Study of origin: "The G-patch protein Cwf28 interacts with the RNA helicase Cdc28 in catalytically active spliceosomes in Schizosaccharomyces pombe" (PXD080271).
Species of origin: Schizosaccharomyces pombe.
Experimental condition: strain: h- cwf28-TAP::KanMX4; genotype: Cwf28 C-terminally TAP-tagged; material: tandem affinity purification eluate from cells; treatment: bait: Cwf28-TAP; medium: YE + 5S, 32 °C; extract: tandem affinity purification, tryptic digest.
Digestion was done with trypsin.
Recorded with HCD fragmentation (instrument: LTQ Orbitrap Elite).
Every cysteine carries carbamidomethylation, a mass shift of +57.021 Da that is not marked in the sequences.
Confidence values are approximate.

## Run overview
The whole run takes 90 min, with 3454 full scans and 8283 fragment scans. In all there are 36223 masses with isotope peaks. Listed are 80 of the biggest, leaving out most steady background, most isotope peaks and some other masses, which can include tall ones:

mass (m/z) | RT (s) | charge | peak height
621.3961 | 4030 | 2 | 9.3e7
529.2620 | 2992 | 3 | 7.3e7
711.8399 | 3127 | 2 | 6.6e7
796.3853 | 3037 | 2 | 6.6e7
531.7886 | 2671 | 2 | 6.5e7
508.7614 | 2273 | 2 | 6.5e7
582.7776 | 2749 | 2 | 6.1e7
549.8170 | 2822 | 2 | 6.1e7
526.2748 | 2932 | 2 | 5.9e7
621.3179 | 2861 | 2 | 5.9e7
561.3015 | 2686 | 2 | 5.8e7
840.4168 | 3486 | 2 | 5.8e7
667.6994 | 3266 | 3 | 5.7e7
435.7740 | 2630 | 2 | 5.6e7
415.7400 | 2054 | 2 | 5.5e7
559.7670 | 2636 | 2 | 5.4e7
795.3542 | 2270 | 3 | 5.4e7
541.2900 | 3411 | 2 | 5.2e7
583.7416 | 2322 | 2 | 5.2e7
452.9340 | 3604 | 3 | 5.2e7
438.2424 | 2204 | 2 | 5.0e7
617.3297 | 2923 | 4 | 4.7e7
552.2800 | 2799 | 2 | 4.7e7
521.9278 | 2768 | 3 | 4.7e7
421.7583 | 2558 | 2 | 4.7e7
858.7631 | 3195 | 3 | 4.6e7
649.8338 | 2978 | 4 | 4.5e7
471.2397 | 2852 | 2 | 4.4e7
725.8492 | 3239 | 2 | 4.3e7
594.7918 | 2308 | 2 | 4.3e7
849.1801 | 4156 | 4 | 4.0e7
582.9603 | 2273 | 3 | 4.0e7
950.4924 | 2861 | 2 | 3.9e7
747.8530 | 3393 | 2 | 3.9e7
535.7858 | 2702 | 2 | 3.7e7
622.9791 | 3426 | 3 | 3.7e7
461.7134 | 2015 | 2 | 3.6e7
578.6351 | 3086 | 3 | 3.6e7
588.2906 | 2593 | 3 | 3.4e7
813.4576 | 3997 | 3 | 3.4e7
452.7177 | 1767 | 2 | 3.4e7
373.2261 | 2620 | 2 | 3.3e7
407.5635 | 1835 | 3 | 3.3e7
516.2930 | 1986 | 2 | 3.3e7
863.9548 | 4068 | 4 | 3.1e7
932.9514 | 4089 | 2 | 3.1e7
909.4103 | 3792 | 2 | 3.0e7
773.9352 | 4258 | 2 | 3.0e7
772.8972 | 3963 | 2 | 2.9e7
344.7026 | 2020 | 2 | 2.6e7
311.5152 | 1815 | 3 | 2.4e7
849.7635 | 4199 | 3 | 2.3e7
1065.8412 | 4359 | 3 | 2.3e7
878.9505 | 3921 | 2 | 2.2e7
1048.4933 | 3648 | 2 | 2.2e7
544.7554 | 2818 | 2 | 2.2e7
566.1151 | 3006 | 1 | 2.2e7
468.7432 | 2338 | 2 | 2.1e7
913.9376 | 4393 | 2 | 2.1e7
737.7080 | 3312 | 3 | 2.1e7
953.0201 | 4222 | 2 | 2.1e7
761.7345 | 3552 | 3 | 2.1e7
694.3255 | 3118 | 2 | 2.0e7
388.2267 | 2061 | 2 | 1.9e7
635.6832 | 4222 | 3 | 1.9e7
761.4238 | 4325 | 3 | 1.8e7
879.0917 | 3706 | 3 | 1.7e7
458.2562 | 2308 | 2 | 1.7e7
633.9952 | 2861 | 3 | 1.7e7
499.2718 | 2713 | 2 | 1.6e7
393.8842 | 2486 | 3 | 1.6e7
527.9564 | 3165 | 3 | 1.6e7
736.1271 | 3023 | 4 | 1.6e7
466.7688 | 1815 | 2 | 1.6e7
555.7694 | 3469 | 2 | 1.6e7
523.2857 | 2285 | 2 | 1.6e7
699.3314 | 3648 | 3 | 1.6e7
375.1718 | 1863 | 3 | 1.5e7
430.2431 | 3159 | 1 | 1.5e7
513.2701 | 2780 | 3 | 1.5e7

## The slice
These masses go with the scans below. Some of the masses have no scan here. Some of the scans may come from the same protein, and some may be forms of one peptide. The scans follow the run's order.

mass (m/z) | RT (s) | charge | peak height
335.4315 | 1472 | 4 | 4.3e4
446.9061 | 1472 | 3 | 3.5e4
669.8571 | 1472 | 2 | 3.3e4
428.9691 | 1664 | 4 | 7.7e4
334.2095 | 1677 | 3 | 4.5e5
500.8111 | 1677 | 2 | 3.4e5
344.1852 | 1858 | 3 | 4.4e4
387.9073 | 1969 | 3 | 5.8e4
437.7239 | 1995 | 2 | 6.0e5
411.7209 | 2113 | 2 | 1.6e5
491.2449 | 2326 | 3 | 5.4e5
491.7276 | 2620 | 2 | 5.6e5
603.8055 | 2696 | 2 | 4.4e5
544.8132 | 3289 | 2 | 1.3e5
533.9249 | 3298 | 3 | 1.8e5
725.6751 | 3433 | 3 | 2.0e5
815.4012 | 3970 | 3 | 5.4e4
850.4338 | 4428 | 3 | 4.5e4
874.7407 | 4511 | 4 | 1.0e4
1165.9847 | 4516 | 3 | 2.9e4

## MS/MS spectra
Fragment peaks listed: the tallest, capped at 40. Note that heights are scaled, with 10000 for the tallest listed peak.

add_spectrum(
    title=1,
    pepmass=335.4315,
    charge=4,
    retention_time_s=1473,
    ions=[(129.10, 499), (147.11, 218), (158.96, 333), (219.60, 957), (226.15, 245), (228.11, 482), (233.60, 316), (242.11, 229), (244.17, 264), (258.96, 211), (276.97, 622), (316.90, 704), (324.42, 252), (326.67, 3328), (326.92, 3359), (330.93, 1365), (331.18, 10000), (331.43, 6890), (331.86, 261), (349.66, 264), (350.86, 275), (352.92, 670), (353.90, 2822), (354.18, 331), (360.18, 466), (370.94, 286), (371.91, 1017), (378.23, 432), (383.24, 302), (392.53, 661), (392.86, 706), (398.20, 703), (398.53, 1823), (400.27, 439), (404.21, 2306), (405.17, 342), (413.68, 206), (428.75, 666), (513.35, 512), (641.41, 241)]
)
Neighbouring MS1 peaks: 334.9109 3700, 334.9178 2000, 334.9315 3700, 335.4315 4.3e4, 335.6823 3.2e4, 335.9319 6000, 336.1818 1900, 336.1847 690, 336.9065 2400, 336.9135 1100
Suggested sequence: KCGHTNQLRPK
Posterior probability: 99%
Fragment ions:
- 147.11: y1
- 244.17: y2
- 400.27: y3
- 513.35: y4
- 641.41: y5
- 378.23: y6^2
- 428.75: y7^2
- 331.86: y8^3
- 350.86: y9^3
- 404.21: y10^3
- 242.11: b4^2
- 349.66: b6^2
- 413.68: b7^2
- 398.20: b10^3
- 129.10: y1-H2O
- 226.15: y2-H2O
- 383.24: y3-NH3
- 233.60: b4-NH3^2
- 405.17: b7-NH3^2
- 330.93: parent-H2O^4
- 331.18: parent-NH3^4
- 331.43: parent-NH3^4 iso1

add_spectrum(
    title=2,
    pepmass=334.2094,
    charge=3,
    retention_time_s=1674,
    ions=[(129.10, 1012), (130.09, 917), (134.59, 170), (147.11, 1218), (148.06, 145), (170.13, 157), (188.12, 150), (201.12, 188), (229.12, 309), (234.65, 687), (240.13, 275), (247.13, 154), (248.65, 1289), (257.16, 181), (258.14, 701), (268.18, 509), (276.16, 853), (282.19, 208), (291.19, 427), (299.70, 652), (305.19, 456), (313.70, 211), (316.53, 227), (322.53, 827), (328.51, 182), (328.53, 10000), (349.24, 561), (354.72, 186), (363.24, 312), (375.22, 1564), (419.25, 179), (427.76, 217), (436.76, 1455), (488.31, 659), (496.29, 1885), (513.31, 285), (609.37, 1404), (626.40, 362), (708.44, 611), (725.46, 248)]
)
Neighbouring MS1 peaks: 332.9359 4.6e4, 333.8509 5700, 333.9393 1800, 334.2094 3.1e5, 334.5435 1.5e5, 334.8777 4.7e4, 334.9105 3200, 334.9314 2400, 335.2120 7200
Suggested sequence: KRVEIVEK
Posterior probability: 99%
Fragment ions:
- 147.11: y1
- 276.16: y2
- 375.22: y3
- 188.12: y3^2
- 488.31: y4
- 436.76: y7^2
- 513.31: b4
- 257.16: b4^2
- 626.40: b5
- 313.70: b5^2
- 725.46: b6
- 363.24: b6^2
- 427.76: b7^2
- 129.10: y1-H2O
- 130.09: y1-NH3
- 258.14: y2-H2O
- 268.18: b2-NH3
- 134.59: b2-NH3^2
- 496.29: b4-NH3
- 248.65: b4-NH3^2
- 609.37: b5-NH3
- 305.19: b5-NH3^2
- 708.44: b6-NH3
- 354.72: b6-NH3^2
- 419.25: b7-NH3^2
- 328.53: parent-NH3^3
- 201.12: int. VE-CO
- 229.12: int. VE

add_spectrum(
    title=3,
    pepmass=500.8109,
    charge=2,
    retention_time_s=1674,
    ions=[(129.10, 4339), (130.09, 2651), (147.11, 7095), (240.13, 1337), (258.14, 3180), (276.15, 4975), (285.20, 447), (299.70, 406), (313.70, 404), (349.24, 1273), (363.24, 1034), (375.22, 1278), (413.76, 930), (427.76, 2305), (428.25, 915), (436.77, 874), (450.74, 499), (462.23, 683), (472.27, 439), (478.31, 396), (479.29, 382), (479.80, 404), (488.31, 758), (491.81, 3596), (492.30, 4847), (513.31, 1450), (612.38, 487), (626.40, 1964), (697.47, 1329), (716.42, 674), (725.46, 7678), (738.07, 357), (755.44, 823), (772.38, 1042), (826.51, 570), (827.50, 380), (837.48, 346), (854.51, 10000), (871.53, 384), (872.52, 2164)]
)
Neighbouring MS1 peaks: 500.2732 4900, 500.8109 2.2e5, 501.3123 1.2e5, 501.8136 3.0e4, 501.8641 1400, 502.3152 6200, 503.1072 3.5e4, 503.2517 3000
The same neutral mass as scan 2, in a different charge state and at about the same time. Recurring here: that scan's b6, b6^2, b7^2, y1, y2, y3, y4 and y7^2.
Suggested sequence: KRVEIVEK
Posterior probability: 99%
Fragment ions:
- 147.11: y1
- 276.15: y2
- 375.22: y3
- 488.31: y4
- 716.42: y6
- 872.52: y7
- 436.77: y7^2
- 285.20: b2
- 513.31: b4
- 626.40: b5
- 313.70: b5^2
- 725.46: b6
- 363.24: b6^2
- 854.51: b7
- 427.76: b7^2
- 129.10: y1-H2O
- 130.09: y1-NH3
- 258.14: y2-H2O
- 428.25: y7-NH3^2
- 837.48: b7-NH3
- 697.47: a6
- 826.51: a7
- 491.81: parent-H2O^2
- 492.30: parent-NH3^2

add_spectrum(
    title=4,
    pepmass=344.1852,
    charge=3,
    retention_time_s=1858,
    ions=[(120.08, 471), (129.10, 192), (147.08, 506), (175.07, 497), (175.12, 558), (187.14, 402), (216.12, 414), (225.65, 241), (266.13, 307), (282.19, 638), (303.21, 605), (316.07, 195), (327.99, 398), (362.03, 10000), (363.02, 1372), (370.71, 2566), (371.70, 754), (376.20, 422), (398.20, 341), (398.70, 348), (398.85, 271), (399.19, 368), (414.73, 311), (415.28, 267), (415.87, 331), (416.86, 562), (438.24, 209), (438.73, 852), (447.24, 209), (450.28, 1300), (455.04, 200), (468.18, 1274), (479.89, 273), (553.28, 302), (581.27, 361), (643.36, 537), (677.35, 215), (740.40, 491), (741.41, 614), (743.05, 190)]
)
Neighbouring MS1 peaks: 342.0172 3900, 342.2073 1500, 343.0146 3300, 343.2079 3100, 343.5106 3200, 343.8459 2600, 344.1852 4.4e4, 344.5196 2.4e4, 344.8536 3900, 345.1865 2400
Suggested sequence: HQSDLFKR
Posterior probability: 99%
Fragment ions:
- 175.12: y1
- 303.21: y2
- 450.28: y3
- 225.65: y3^2
- 282.19: y4^2
- 447.24: y7^2
- 266.13: b2
- 468.18: b4
- 581.27: b5
- 438.24: y7-H2O^2
- 438.73: y7-NH3^2
- 120.08: Imm-F

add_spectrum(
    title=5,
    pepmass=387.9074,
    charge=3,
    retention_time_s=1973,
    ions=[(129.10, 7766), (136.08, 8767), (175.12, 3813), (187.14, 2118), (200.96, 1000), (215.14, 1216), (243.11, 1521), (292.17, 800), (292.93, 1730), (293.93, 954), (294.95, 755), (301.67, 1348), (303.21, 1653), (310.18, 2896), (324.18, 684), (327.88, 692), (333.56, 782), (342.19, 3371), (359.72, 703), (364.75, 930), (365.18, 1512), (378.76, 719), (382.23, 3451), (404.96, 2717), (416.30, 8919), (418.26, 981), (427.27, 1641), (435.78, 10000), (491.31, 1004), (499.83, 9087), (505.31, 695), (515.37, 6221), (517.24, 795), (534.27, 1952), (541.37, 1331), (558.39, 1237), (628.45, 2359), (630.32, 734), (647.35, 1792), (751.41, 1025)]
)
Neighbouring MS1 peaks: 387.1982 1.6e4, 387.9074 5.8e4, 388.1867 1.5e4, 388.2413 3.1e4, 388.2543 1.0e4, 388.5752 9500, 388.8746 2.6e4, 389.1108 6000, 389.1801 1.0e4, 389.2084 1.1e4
Suggested sequence: YKNQLVLKR
Posterior probability: 99%
Fragment ions:
- 175.12: y1
- 303.21: y2
- 416.30: y3
- 515.37: y4
- 628.45: y5
- 378.76: y6^2
- 435.78: y7^2
- 499.83: y8^2
- 333.56: y8^3
- 292.17: b2
- 534.27: b4
- 647.35: b5
- 324.18: b5^2
- 427.27: y7-NH3^2
- 491.31: y8-NH3^2
- 517.24: b4-NH3
- 630.32: b5-NH3
- 382.23: parent-NH3^3
- 243.11: int. NQ
- 136.08: Imm-Y

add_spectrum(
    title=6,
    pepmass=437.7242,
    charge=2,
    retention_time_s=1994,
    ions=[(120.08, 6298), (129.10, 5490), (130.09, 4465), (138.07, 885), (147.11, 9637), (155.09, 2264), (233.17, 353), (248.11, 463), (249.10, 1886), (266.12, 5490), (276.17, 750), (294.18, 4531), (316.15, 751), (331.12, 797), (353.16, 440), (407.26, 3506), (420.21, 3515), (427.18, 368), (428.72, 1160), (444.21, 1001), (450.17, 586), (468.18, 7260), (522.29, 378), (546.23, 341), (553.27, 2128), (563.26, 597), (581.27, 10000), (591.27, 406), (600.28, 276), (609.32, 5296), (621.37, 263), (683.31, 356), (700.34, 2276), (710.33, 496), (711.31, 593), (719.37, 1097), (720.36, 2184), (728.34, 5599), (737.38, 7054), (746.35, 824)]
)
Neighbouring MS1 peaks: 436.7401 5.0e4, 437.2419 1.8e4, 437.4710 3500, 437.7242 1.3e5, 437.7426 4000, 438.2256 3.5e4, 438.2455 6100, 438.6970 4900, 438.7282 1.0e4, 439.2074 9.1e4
Against scan 4, this peptide measures about 156.10 Da lighter. The peaks in common include scan 4's b2, b4 and b5. Shifted by that mass: that scan's y2 to 147.11 (y1 here), y3 to 294.18 (y2 here).
Suggested sequence: HQSDLFK
Posterior probability: 99%
Fragment ions:
- 147.11: y1
- 294.18: y2
- 407.26: y3
- 522.29: y4
- 609.32: y5
- 737.38: y6
- 266.12: b2
- 353.16: b3
- 468.18: b4
- 581.27: b5
- 728.34: b6
- 129.10: y1-H2O
- 130.09: y1-NH3
- 276.17: y2-H2O
- 719.37: y6-H2O
- 720.36: y6-NH3
- 248.11: b2-H2O
- 249.10: b2-NH3
- 450.17: b4-H2O
- 563.26: b5-H2O
- 710.33: b6-H2O
- 711.31: b6-NH3
- 553.27: a5
- 700.34: a6
- 428.72: parent-H2O^2
- 316.15: int. SDL
- 331.12: int. QSD
- 444.21: int. QSDL
- 120.08: Imm-F

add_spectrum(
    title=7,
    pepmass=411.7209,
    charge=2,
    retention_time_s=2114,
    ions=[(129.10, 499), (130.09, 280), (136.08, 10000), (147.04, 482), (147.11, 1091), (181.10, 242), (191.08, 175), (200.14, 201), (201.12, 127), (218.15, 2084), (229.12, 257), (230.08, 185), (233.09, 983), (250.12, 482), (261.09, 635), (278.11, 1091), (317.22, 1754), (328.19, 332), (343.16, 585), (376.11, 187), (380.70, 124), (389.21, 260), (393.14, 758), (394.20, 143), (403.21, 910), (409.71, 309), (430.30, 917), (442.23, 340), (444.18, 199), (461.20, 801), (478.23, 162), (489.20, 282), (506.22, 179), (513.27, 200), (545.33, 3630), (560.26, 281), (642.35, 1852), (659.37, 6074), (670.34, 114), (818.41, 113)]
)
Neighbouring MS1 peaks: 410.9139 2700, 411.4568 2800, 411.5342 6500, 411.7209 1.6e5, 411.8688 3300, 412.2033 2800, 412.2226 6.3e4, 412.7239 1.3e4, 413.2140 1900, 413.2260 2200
Suggested sequence: YNDIVAK
Posterior probability: 99%
Fragment ions:
- 147.11: y1
- 218.15: y2
- 317.22: y3
- 430.30: y4
- 545.33: y5
- 659.37: y6
- 278.11: b2
- 393.14: b3
- 506.22: b4
- 129.10: y1-H2O
- 130.09: y1-NH3
- 200.14: y2-H2O
- 201.12: y2-NH3
- 642.35: y6-NH3
- 261.09: b2-NH3
- 376.11: b3-NH3
- 489.20: b4-NH3
- 250.12: a2
- 478.23: a4
- 403.21: parent-NH3^2
- 229.12: int. DI
- 230.08: int. ND
- 328.19: int. DIV
- 343.16: int. NDI
- 442.23: int. NDIV
- 136.08: Imm-Y

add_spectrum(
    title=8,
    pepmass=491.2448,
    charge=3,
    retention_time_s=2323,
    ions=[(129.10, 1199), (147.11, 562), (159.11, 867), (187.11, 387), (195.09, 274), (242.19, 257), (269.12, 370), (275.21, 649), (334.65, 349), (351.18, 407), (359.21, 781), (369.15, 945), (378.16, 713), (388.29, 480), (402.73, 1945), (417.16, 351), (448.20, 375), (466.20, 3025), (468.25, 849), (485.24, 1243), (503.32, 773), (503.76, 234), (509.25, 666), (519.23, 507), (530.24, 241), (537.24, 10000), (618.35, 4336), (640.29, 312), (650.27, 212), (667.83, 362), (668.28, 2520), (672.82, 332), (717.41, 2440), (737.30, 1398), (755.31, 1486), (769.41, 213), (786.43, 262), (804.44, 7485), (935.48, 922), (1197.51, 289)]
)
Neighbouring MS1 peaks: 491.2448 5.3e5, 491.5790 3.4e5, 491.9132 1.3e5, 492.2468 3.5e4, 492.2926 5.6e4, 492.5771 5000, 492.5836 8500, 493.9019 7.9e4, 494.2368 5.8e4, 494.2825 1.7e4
Suggested sequence: HGGVDAMSVDDLKK
Posterior probability: 99%
Fragment ions:
- 147.11: y1
- 275.21: y2
- 388.29: y3
- 503.32: y4
- 618.35: y5
- 717.41: y6
- 359.21: y6^2
- 804.44: y7
- 402.73: y7^2
- 935.48: y8
- 468.25: y8^2
- 503.76: y9^2
- 667.83: y13^2
- 195.09: b2
- 351.18: b4
- 466.20: b5
- 537.24: b6
- 269.12: b6^2
- 668.28: b7
- 334.65: b7^2
- 755.31: b8
- 378.16: b8^2
- 1197.51: b12
- 129.10: y1-H2O
- 786.43: y7-H2O
- 448.20: b5-H2O
- 519.23: b6-H2O
- 650.27: b7-H2O
- 737.30: b8-H2O
- 369.15: b8-H2O^2
- 509.25: a6
- 640.29: a7
- 485.24: parent-H2O^3
- 159.11: int. SV-CO
- 187.11: int. SV
- 242.19: int. LK
- 417.16: int. SVDD

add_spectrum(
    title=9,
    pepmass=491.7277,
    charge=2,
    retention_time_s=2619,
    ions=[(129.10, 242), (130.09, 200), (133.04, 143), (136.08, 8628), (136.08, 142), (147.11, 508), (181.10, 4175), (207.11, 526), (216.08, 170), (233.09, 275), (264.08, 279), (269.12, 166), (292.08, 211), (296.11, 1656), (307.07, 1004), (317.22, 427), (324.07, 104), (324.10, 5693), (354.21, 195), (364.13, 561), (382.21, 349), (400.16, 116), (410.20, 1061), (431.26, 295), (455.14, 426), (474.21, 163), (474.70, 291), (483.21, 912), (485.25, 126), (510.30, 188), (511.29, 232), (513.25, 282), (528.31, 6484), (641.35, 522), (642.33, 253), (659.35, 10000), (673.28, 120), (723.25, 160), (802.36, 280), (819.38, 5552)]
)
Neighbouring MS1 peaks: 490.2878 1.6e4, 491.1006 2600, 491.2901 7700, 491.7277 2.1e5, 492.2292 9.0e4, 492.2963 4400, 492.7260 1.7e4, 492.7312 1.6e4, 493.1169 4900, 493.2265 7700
Suggested sequence: YCMPNGLK
Posterior probability: 99%
Fragment ions:
- 147.11: y1
- 317.22: y3
- 431.26: y4
- 528.31: y5
- 659.35: y6
- 819.38: y7
- 410.20: y7^2
- 324.10: b2
- 455.14: b3
- 723.25: b6
- 129.10: y1-H2O
- 130.09: y1-NH3
- 511.29: y5-NH3
- 642.33: y6-NH3
- 802.36: y7-NH3
- 296.11: a2
- 483.21: parent-NH3^2
- 264.08: int. CM-CO
- 269.12: int. PNG
- 292.08: int. CM
- 382.21: int. PNGL
- 400.16: int. MPNG
- 133.04: Imm-C(cam)
- 136.08: Imm-Y

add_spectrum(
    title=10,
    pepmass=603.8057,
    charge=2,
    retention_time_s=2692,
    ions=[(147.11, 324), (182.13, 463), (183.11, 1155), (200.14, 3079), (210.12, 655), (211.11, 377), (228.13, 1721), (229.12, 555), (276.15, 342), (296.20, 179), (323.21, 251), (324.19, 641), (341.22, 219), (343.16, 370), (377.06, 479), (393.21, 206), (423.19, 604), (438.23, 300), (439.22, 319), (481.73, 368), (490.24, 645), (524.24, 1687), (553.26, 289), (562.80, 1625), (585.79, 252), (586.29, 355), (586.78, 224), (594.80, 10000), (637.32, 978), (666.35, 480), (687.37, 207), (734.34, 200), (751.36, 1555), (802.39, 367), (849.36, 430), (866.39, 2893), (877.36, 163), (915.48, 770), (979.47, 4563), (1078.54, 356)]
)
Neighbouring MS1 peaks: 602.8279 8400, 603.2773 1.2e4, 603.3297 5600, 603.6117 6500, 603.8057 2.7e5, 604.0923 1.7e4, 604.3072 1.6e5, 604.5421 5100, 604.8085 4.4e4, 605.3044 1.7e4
Suggested sequence: QVLDNLTM(ox)EK
Posterior probability: 99%
Fragment ions:
- 147.11: y1
- 276.15: y2
- 423.19: y3
- 524.24: y4
- 637.32: y5
- 751.36: y6
- 866.39: y7
- 979.47: y8
- 490.24: y8^2
- 1078.54: y9
- 228.13: b2
- 341.22: b3
- 734.34: y6-NH3
- 802.39: y7-CH4SO
- 849.36: y7-NH3
- 915.48: y8-CH4SO
- 481.73: y8-NH3^2
- 210.12: b2-H2O
- 211.11: b2-NH3
- 323.21: b3-H2O
- 324.19: b3-NH3
- 438.23: b4-H2O
- 439.22: b4-NH3
- 553.26: b5-NH3
- 666.35: b6-NH3
- 200.14: a2
- 594.80: parent-H2O^2
- 229.12: int. LD
- 343.16: int. LDN

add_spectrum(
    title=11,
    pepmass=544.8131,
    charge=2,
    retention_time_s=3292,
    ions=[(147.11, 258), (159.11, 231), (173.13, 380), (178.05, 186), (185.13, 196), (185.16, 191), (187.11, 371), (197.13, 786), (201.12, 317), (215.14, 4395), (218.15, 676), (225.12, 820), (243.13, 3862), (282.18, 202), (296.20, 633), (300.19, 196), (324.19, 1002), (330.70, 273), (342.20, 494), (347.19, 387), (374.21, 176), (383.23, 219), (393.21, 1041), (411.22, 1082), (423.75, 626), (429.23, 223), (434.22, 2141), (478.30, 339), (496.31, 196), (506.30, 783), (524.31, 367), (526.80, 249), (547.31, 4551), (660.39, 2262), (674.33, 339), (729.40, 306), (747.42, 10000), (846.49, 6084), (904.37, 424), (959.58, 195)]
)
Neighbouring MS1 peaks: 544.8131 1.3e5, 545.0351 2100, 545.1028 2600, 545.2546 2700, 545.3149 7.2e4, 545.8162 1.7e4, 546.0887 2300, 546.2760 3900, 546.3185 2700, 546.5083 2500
Suggested sequence: ELVSILSEAK
Posterior probability: 99%
Fragment ions:
- 147.11: y1
- 218.15: y2
- 347.19: y3
- 434.22: y4
- 547.31: y5
- 660.39: y6
- 330.70: y6^2
- 747.42: y7
- 374.21: y7^2
- 846.49: y8
- 423.75: y8^2
- 959.58: y9
- 243.13: b2
- 342.20: b3
- 429.23: b4
- 201.12: y2-NH3
- 225.12: b2-H2O
- 324.19: b3-H2O
- 411.22: b4-H2O
- 524.31: b5-H2O
- 215.14: a2
- 187.11: int. VS
- 282.18: int. LVS-H2O
- 300.19: int. LVS

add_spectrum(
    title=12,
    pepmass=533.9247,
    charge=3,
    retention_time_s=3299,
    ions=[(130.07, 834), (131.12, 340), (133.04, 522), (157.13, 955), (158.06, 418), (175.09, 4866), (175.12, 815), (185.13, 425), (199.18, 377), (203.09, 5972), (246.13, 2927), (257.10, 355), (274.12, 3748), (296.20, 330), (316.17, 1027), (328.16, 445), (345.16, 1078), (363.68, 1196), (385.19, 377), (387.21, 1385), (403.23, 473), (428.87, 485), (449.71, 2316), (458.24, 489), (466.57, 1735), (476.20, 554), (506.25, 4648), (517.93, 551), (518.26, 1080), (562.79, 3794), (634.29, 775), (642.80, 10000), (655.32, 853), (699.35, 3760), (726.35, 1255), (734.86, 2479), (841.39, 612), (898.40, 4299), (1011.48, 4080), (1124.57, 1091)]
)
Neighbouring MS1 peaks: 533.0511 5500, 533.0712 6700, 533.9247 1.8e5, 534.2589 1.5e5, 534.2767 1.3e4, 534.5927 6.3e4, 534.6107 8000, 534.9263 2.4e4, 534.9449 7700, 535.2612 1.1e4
Suggested sequence: MAICILGDAHDLDR
Posterior probability: 99%
Fragment ions:
- 175.12: y1
- 403.23: y3
- 518.26: y4
- 655.32: y5
- 328.16: y5^2
- 726.35: y6
- 363.68: y6^2
- 841.39: y7
- 898.40: y8
- 449.71: y8^2
- 1011.48: y9
- 506.25: y9^2
- 1124.57: y10
- 562.79: y10^2
- 642.80: y11^2
- 428.87: y11^3
- 699.35: y12^2
- 466.57: y12^3
- 734.86: y13^2
- 203.09: b2
- 316.17: b3
- 476.20: b4
- 634.29: y11-NH3^2
- 175.09: a2
- 157.13: int. AI-CO
- 185.13: int. AI
- 246.13: int. IC-CO
- 274.12: int. IC
- 345.16: int. AIC
- 387.21: int. ICI
- 458.24: int. AICI
- 133.04: Imm-C(cam)

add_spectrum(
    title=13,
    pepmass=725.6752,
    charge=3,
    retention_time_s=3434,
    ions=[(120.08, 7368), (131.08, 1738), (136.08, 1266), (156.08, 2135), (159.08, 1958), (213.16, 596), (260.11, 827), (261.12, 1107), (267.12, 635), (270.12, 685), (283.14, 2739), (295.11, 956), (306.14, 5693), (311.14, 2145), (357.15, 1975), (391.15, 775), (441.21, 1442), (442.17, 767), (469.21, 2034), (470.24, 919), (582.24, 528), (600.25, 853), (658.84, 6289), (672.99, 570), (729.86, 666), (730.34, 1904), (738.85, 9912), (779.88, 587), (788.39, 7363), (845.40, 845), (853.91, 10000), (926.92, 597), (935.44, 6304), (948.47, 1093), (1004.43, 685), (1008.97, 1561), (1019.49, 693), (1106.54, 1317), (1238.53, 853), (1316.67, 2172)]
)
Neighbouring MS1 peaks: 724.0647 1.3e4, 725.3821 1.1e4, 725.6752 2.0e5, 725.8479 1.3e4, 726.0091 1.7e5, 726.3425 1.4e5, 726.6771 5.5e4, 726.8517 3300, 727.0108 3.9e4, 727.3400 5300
Suggested sequence: SAFYMVCPLSAHNNIISNH
Posterior probability: 99%
Fragment ions:
- 156.08: y1
- 270.12: y2
- 357.15: y3
- 470.24: y4
- 948.47: y8
- 1019.49: y9
- 1106.54: y10
- 1316.67: y12
- 658.84: y12^2
- 738.85: y13^2
- 788.39: y14^2
- 853.91: y15^2
- 935.44: y16^2
- 1008.97: y17^2
- 159.08: b2
- 306.14: b3
- 469.21: b4
- 600.25: b5
- 730.34: y13-NH3^2
- 779.88: y14-NH3^2
- 926.92: y16-NH3^2
- 582.24: b5-H2O
- 131.08: a2
- 441.21: a4
- 260.11: int. VC
- 267.12: int. YM-CO
- 283.14: int. FY-CO
- 295.11: int. YM
- 311.14: int. FY
- 391.15: int. MVC
- 120.08: Imm-F
- 136.08: Imm-Y

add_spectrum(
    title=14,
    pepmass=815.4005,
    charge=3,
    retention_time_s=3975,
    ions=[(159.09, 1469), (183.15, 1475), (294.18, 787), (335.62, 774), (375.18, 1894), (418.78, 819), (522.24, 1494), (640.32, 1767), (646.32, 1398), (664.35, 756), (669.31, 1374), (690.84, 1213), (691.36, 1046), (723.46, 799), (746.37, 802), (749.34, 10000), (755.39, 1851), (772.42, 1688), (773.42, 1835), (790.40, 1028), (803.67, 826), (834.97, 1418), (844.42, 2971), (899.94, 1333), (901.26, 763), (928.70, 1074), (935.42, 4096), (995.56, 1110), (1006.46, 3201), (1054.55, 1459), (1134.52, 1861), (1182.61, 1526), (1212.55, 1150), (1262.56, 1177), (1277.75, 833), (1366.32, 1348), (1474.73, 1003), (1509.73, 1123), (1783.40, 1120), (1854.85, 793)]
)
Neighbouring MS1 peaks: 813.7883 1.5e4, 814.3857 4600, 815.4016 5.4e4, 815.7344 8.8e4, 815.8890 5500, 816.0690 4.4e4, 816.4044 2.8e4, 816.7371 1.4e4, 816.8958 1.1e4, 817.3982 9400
Suggested sequence: QLGFEAPTPIQQQAWPMAMSGR
Posterior probability: 90%
Fragment ions:
- 749.34: y7
- 375.18: y7^2
- 935.42: y8
- 1006.46: y9
- 1134.52: y10
- 1262.56: y11
- 899.94: y16^2
- 646.32: b6
- 844.42: b8
- 1054.55: b10
- 1182.61: b11
- 159.09: Imm-W

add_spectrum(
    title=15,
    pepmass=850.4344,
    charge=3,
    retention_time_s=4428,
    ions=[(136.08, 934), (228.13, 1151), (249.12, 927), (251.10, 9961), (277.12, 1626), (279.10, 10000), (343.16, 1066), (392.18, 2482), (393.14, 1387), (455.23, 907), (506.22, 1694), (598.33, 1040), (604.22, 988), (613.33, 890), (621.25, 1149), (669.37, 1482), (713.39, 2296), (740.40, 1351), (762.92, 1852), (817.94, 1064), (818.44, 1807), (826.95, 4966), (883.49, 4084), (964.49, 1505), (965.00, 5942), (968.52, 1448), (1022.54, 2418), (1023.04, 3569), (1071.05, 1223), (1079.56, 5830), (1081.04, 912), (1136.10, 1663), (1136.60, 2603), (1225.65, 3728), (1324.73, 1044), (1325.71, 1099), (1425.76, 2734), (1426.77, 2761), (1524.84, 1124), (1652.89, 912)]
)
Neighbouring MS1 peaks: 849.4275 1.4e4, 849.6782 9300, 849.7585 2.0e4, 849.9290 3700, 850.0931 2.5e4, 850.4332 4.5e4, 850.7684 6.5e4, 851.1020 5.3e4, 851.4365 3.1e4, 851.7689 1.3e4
Suggested sequence: DYLNDYIQVTVGSLDLAASHNIK
Posterior probability: 99%
Fragment ions:
- 598.33: y5
- 669.37: y6
- 740.40: y7
- 968.52: y9
- 1225.65: y12
- 613.33: y12^2
- 1324.73: y13
- 1425.76: y14
- 713.39: y14^2
- 1524.84: y15
- 762.92: y15^2
- 1652.89: y16
- 826.95: y16^2
- 883.49: y17^2
- 1022.54: y19^2
- 1079.56: y20^2
- 1136.10: y21^2
- 279.10: b2
- 392.18: b3
- 506.22: b4
- 621.25: b5
- 817.94: y16-H2O^2
- 818.44: y16-NH3^2
- 1071.05: y20-NH3^2
- 604.22: b5-NH3
- 251.10: a2
- 228.13: int. LN
- 343.16: int. LND
- 393.14: int. NDY
- 136.08: Imm-Y
- 1023.04: y19^2 iso1
- 1136.60: y21^2 iso1
- 1426.77: y14 iso1

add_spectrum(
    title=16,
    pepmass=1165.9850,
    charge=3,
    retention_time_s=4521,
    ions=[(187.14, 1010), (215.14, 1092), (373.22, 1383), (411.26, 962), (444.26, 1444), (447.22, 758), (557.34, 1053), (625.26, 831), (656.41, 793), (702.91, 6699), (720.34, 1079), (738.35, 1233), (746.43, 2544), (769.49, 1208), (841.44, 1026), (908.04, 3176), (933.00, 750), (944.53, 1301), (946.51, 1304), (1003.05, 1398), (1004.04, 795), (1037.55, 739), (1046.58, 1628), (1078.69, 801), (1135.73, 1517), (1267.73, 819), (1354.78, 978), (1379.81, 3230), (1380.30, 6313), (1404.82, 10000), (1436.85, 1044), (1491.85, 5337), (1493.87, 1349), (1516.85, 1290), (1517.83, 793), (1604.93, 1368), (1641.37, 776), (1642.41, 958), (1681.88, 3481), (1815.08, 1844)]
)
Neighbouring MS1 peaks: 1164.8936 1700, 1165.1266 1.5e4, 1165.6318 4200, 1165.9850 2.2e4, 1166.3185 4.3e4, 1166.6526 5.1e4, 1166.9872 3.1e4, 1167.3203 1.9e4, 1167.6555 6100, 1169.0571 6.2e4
Suggested sequence: TLSYCLPAIVHINAQPLLSPGDGPIVLVLAPTR
Posterior probability: 90%
Fragment ions:
- 373.22: y3
- 444.26: y4
- 557.34: y5
- 656.41: y6
- 769.49: y7
- 1078.69: y10
- 1135.73: y11
- 1404.82: y14
- 702.91: y14^2
- 1491.85: y15
- 746.43: y15^2
- 1604.93: y16
- 1815.08: y18
- 908.04: y18^2
- 1379.81: y27^2
- 215.14: b2
- 625.26: b5
- 738.35: b6
- 1681.88: b15
- 841.44: b15^2
- 946.51: b17^2
- 1003.05: b18^2
- 1046.58: b19^2
- 447.22: b4-H2O
- 720.34: b6-H2O
- 1037.55: b19-H2O^2
- 1517.83: b29-H2O^2
- 187.14: a2
- 411.26: int. PLLS
- 1380.30: y27^2 iso1

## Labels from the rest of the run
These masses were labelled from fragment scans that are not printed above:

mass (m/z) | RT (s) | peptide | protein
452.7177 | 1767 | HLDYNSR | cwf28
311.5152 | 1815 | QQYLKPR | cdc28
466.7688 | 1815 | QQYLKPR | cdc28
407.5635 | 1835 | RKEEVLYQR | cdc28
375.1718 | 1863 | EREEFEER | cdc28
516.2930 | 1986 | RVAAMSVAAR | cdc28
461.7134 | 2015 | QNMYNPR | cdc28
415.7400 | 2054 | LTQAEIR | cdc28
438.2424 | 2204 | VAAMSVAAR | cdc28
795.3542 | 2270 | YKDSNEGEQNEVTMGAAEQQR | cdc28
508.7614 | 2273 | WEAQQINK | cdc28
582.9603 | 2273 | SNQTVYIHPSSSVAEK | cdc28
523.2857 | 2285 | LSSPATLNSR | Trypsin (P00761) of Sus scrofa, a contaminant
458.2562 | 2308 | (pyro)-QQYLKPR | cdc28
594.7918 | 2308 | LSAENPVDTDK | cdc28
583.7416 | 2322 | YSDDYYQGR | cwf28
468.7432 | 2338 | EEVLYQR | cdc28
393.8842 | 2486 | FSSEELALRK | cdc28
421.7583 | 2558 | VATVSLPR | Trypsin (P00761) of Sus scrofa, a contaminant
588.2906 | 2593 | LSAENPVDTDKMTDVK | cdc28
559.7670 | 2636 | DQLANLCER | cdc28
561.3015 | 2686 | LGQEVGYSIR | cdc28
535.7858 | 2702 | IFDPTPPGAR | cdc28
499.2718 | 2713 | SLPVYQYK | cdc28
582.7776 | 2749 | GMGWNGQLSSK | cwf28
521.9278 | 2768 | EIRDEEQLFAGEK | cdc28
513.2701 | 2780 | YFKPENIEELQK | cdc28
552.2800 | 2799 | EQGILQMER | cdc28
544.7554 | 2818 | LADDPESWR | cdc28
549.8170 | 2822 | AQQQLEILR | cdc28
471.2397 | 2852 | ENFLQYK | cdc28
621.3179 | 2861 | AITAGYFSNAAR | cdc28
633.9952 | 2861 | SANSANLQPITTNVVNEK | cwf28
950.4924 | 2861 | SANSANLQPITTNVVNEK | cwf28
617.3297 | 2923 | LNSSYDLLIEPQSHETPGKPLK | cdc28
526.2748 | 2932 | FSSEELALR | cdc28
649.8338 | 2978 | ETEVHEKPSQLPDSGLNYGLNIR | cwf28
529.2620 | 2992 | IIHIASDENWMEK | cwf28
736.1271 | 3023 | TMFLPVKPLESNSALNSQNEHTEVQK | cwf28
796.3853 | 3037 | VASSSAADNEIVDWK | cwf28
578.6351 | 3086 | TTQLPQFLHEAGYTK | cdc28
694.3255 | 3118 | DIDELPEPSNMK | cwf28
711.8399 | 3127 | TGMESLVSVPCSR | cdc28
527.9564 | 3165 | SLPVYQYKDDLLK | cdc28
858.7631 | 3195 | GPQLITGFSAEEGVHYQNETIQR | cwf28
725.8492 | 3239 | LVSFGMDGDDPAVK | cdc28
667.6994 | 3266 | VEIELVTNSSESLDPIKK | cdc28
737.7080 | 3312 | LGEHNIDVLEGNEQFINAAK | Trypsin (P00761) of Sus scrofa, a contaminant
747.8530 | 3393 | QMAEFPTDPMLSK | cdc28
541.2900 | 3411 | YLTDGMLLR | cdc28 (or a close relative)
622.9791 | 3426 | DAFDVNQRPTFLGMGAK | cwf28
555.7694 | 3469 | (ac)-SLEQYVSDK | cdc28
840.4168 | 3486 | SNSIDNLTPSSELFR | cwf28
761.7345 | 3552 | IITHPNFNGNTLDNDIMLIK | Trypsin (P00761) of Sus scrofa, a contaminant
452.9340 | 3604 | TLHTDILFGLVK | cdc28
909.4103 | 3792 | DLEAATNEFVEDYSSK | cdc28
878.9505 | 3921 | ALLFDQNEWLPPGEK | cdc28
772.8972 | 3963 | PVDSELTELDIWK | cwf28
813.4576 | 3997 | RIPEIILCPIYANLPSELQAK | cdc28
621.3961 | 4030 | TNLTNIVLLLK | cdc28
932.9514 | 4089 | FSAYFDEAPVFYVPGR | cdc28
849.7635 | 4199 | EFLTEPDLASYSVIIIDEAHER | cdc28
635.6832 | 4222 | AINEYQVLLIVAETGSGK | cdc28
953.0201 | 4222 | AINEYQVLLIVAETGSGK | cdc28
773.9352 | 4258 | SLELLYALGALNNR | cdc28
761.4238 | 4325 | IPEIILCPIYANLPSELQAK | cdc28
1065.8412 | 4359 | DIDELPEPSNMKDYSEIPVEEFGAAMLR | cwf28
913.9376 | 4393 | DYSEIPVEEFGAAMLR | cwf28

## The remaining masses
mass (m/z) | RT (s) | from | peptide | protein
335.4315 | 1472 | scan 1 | KCGHTNQLRPK | ubi1
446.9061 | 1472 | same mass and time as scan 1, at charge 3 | KCGHTNQLRPK | ubi1
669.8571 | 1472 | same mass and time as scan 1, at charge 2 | KCGHTNQLRPK | ubi1
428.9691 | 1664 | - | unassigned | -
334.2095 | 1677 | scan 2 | KRVEIVEK | rpl3201 (or a close relative)
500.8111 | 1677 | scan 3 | KRVEIVEK | rpl3201 (or a close relative)
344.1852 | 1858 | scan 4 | HQSDLFKR | rpl3201
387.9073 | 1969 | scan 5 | YKNQLVLKR | rpl42
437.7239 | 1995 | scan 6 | HQSDLFK | rpl3201
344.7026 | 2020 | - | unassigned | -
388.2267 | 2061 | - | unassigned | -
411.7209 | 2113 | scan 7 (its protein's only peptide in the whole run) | YNDIVAK | rpl1601 (rests on one peptide)
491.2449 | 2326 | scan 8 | HGGVDAMSVDDLKK | rpl101 (or a close relative)
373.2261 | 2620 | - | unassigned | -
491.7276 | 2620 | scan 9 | YCMPNGLK | rpl3201 (or a close relative)
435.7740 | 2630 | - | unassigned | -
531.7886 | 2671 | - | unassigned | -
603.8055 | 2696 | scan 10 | QVLDNLTM(ox)EK | KRT9 of Homo sapiens (or a close relative), a contaminant
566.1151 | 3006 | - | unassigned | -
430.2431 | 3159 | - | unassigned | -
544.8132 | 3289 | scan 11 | ELVSILSEAK | dbp2
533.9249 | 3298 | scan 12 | MAICILGDAHDLDR | rpl101
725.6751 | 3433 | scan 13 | SAFYMVCPLSAHNNIISNH | cwf24
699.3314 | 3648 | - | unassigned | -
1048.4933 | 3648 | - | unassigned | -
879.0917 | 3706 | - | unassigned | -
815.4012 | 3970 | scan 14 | QLGFEAPTPIQQQAWPMAMSGR | dbp2
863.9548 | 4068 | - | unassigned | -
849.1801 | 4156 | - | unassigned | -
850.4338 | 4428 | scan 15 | DYLNDYIQVTVGSLDLAASHNIK | dbp2
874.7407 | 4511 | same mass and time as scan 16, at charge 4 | TLSYCLPAIVHINAQPLLSPGDGPIVLVLAPTR | dbp2
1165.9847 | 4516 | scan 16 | TLSYCLPAIVHINAQPLLSPGDGPIVLVLAPTR | dbp2

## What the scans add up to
- Scans 2, 3, 4, 6 and 9: 4 peptides of Large ribosomal subunit protein eL32B (rpl3201, O42935). These scans cover residues 17-24, 62-69 and 101-108 of its 127 residues. 2 of the peptides could also come from a close relative.
- Scans 8 and 12: 2 peptides of Large ribosomal subunit protein uL1B (rpl101, O74836). These scans cover residues 62-75 and 78-91 of its 216 residues. 1 of the peptides could also come from a close relative.
- Scans 11, 14, 15 and 16: 4 peptides of ATP-dependent RNA helicase dbp2 (dbp2, P24782). These scans cover residues 139-160, 173-205, 320-342 and 483-492 of its 550 residues.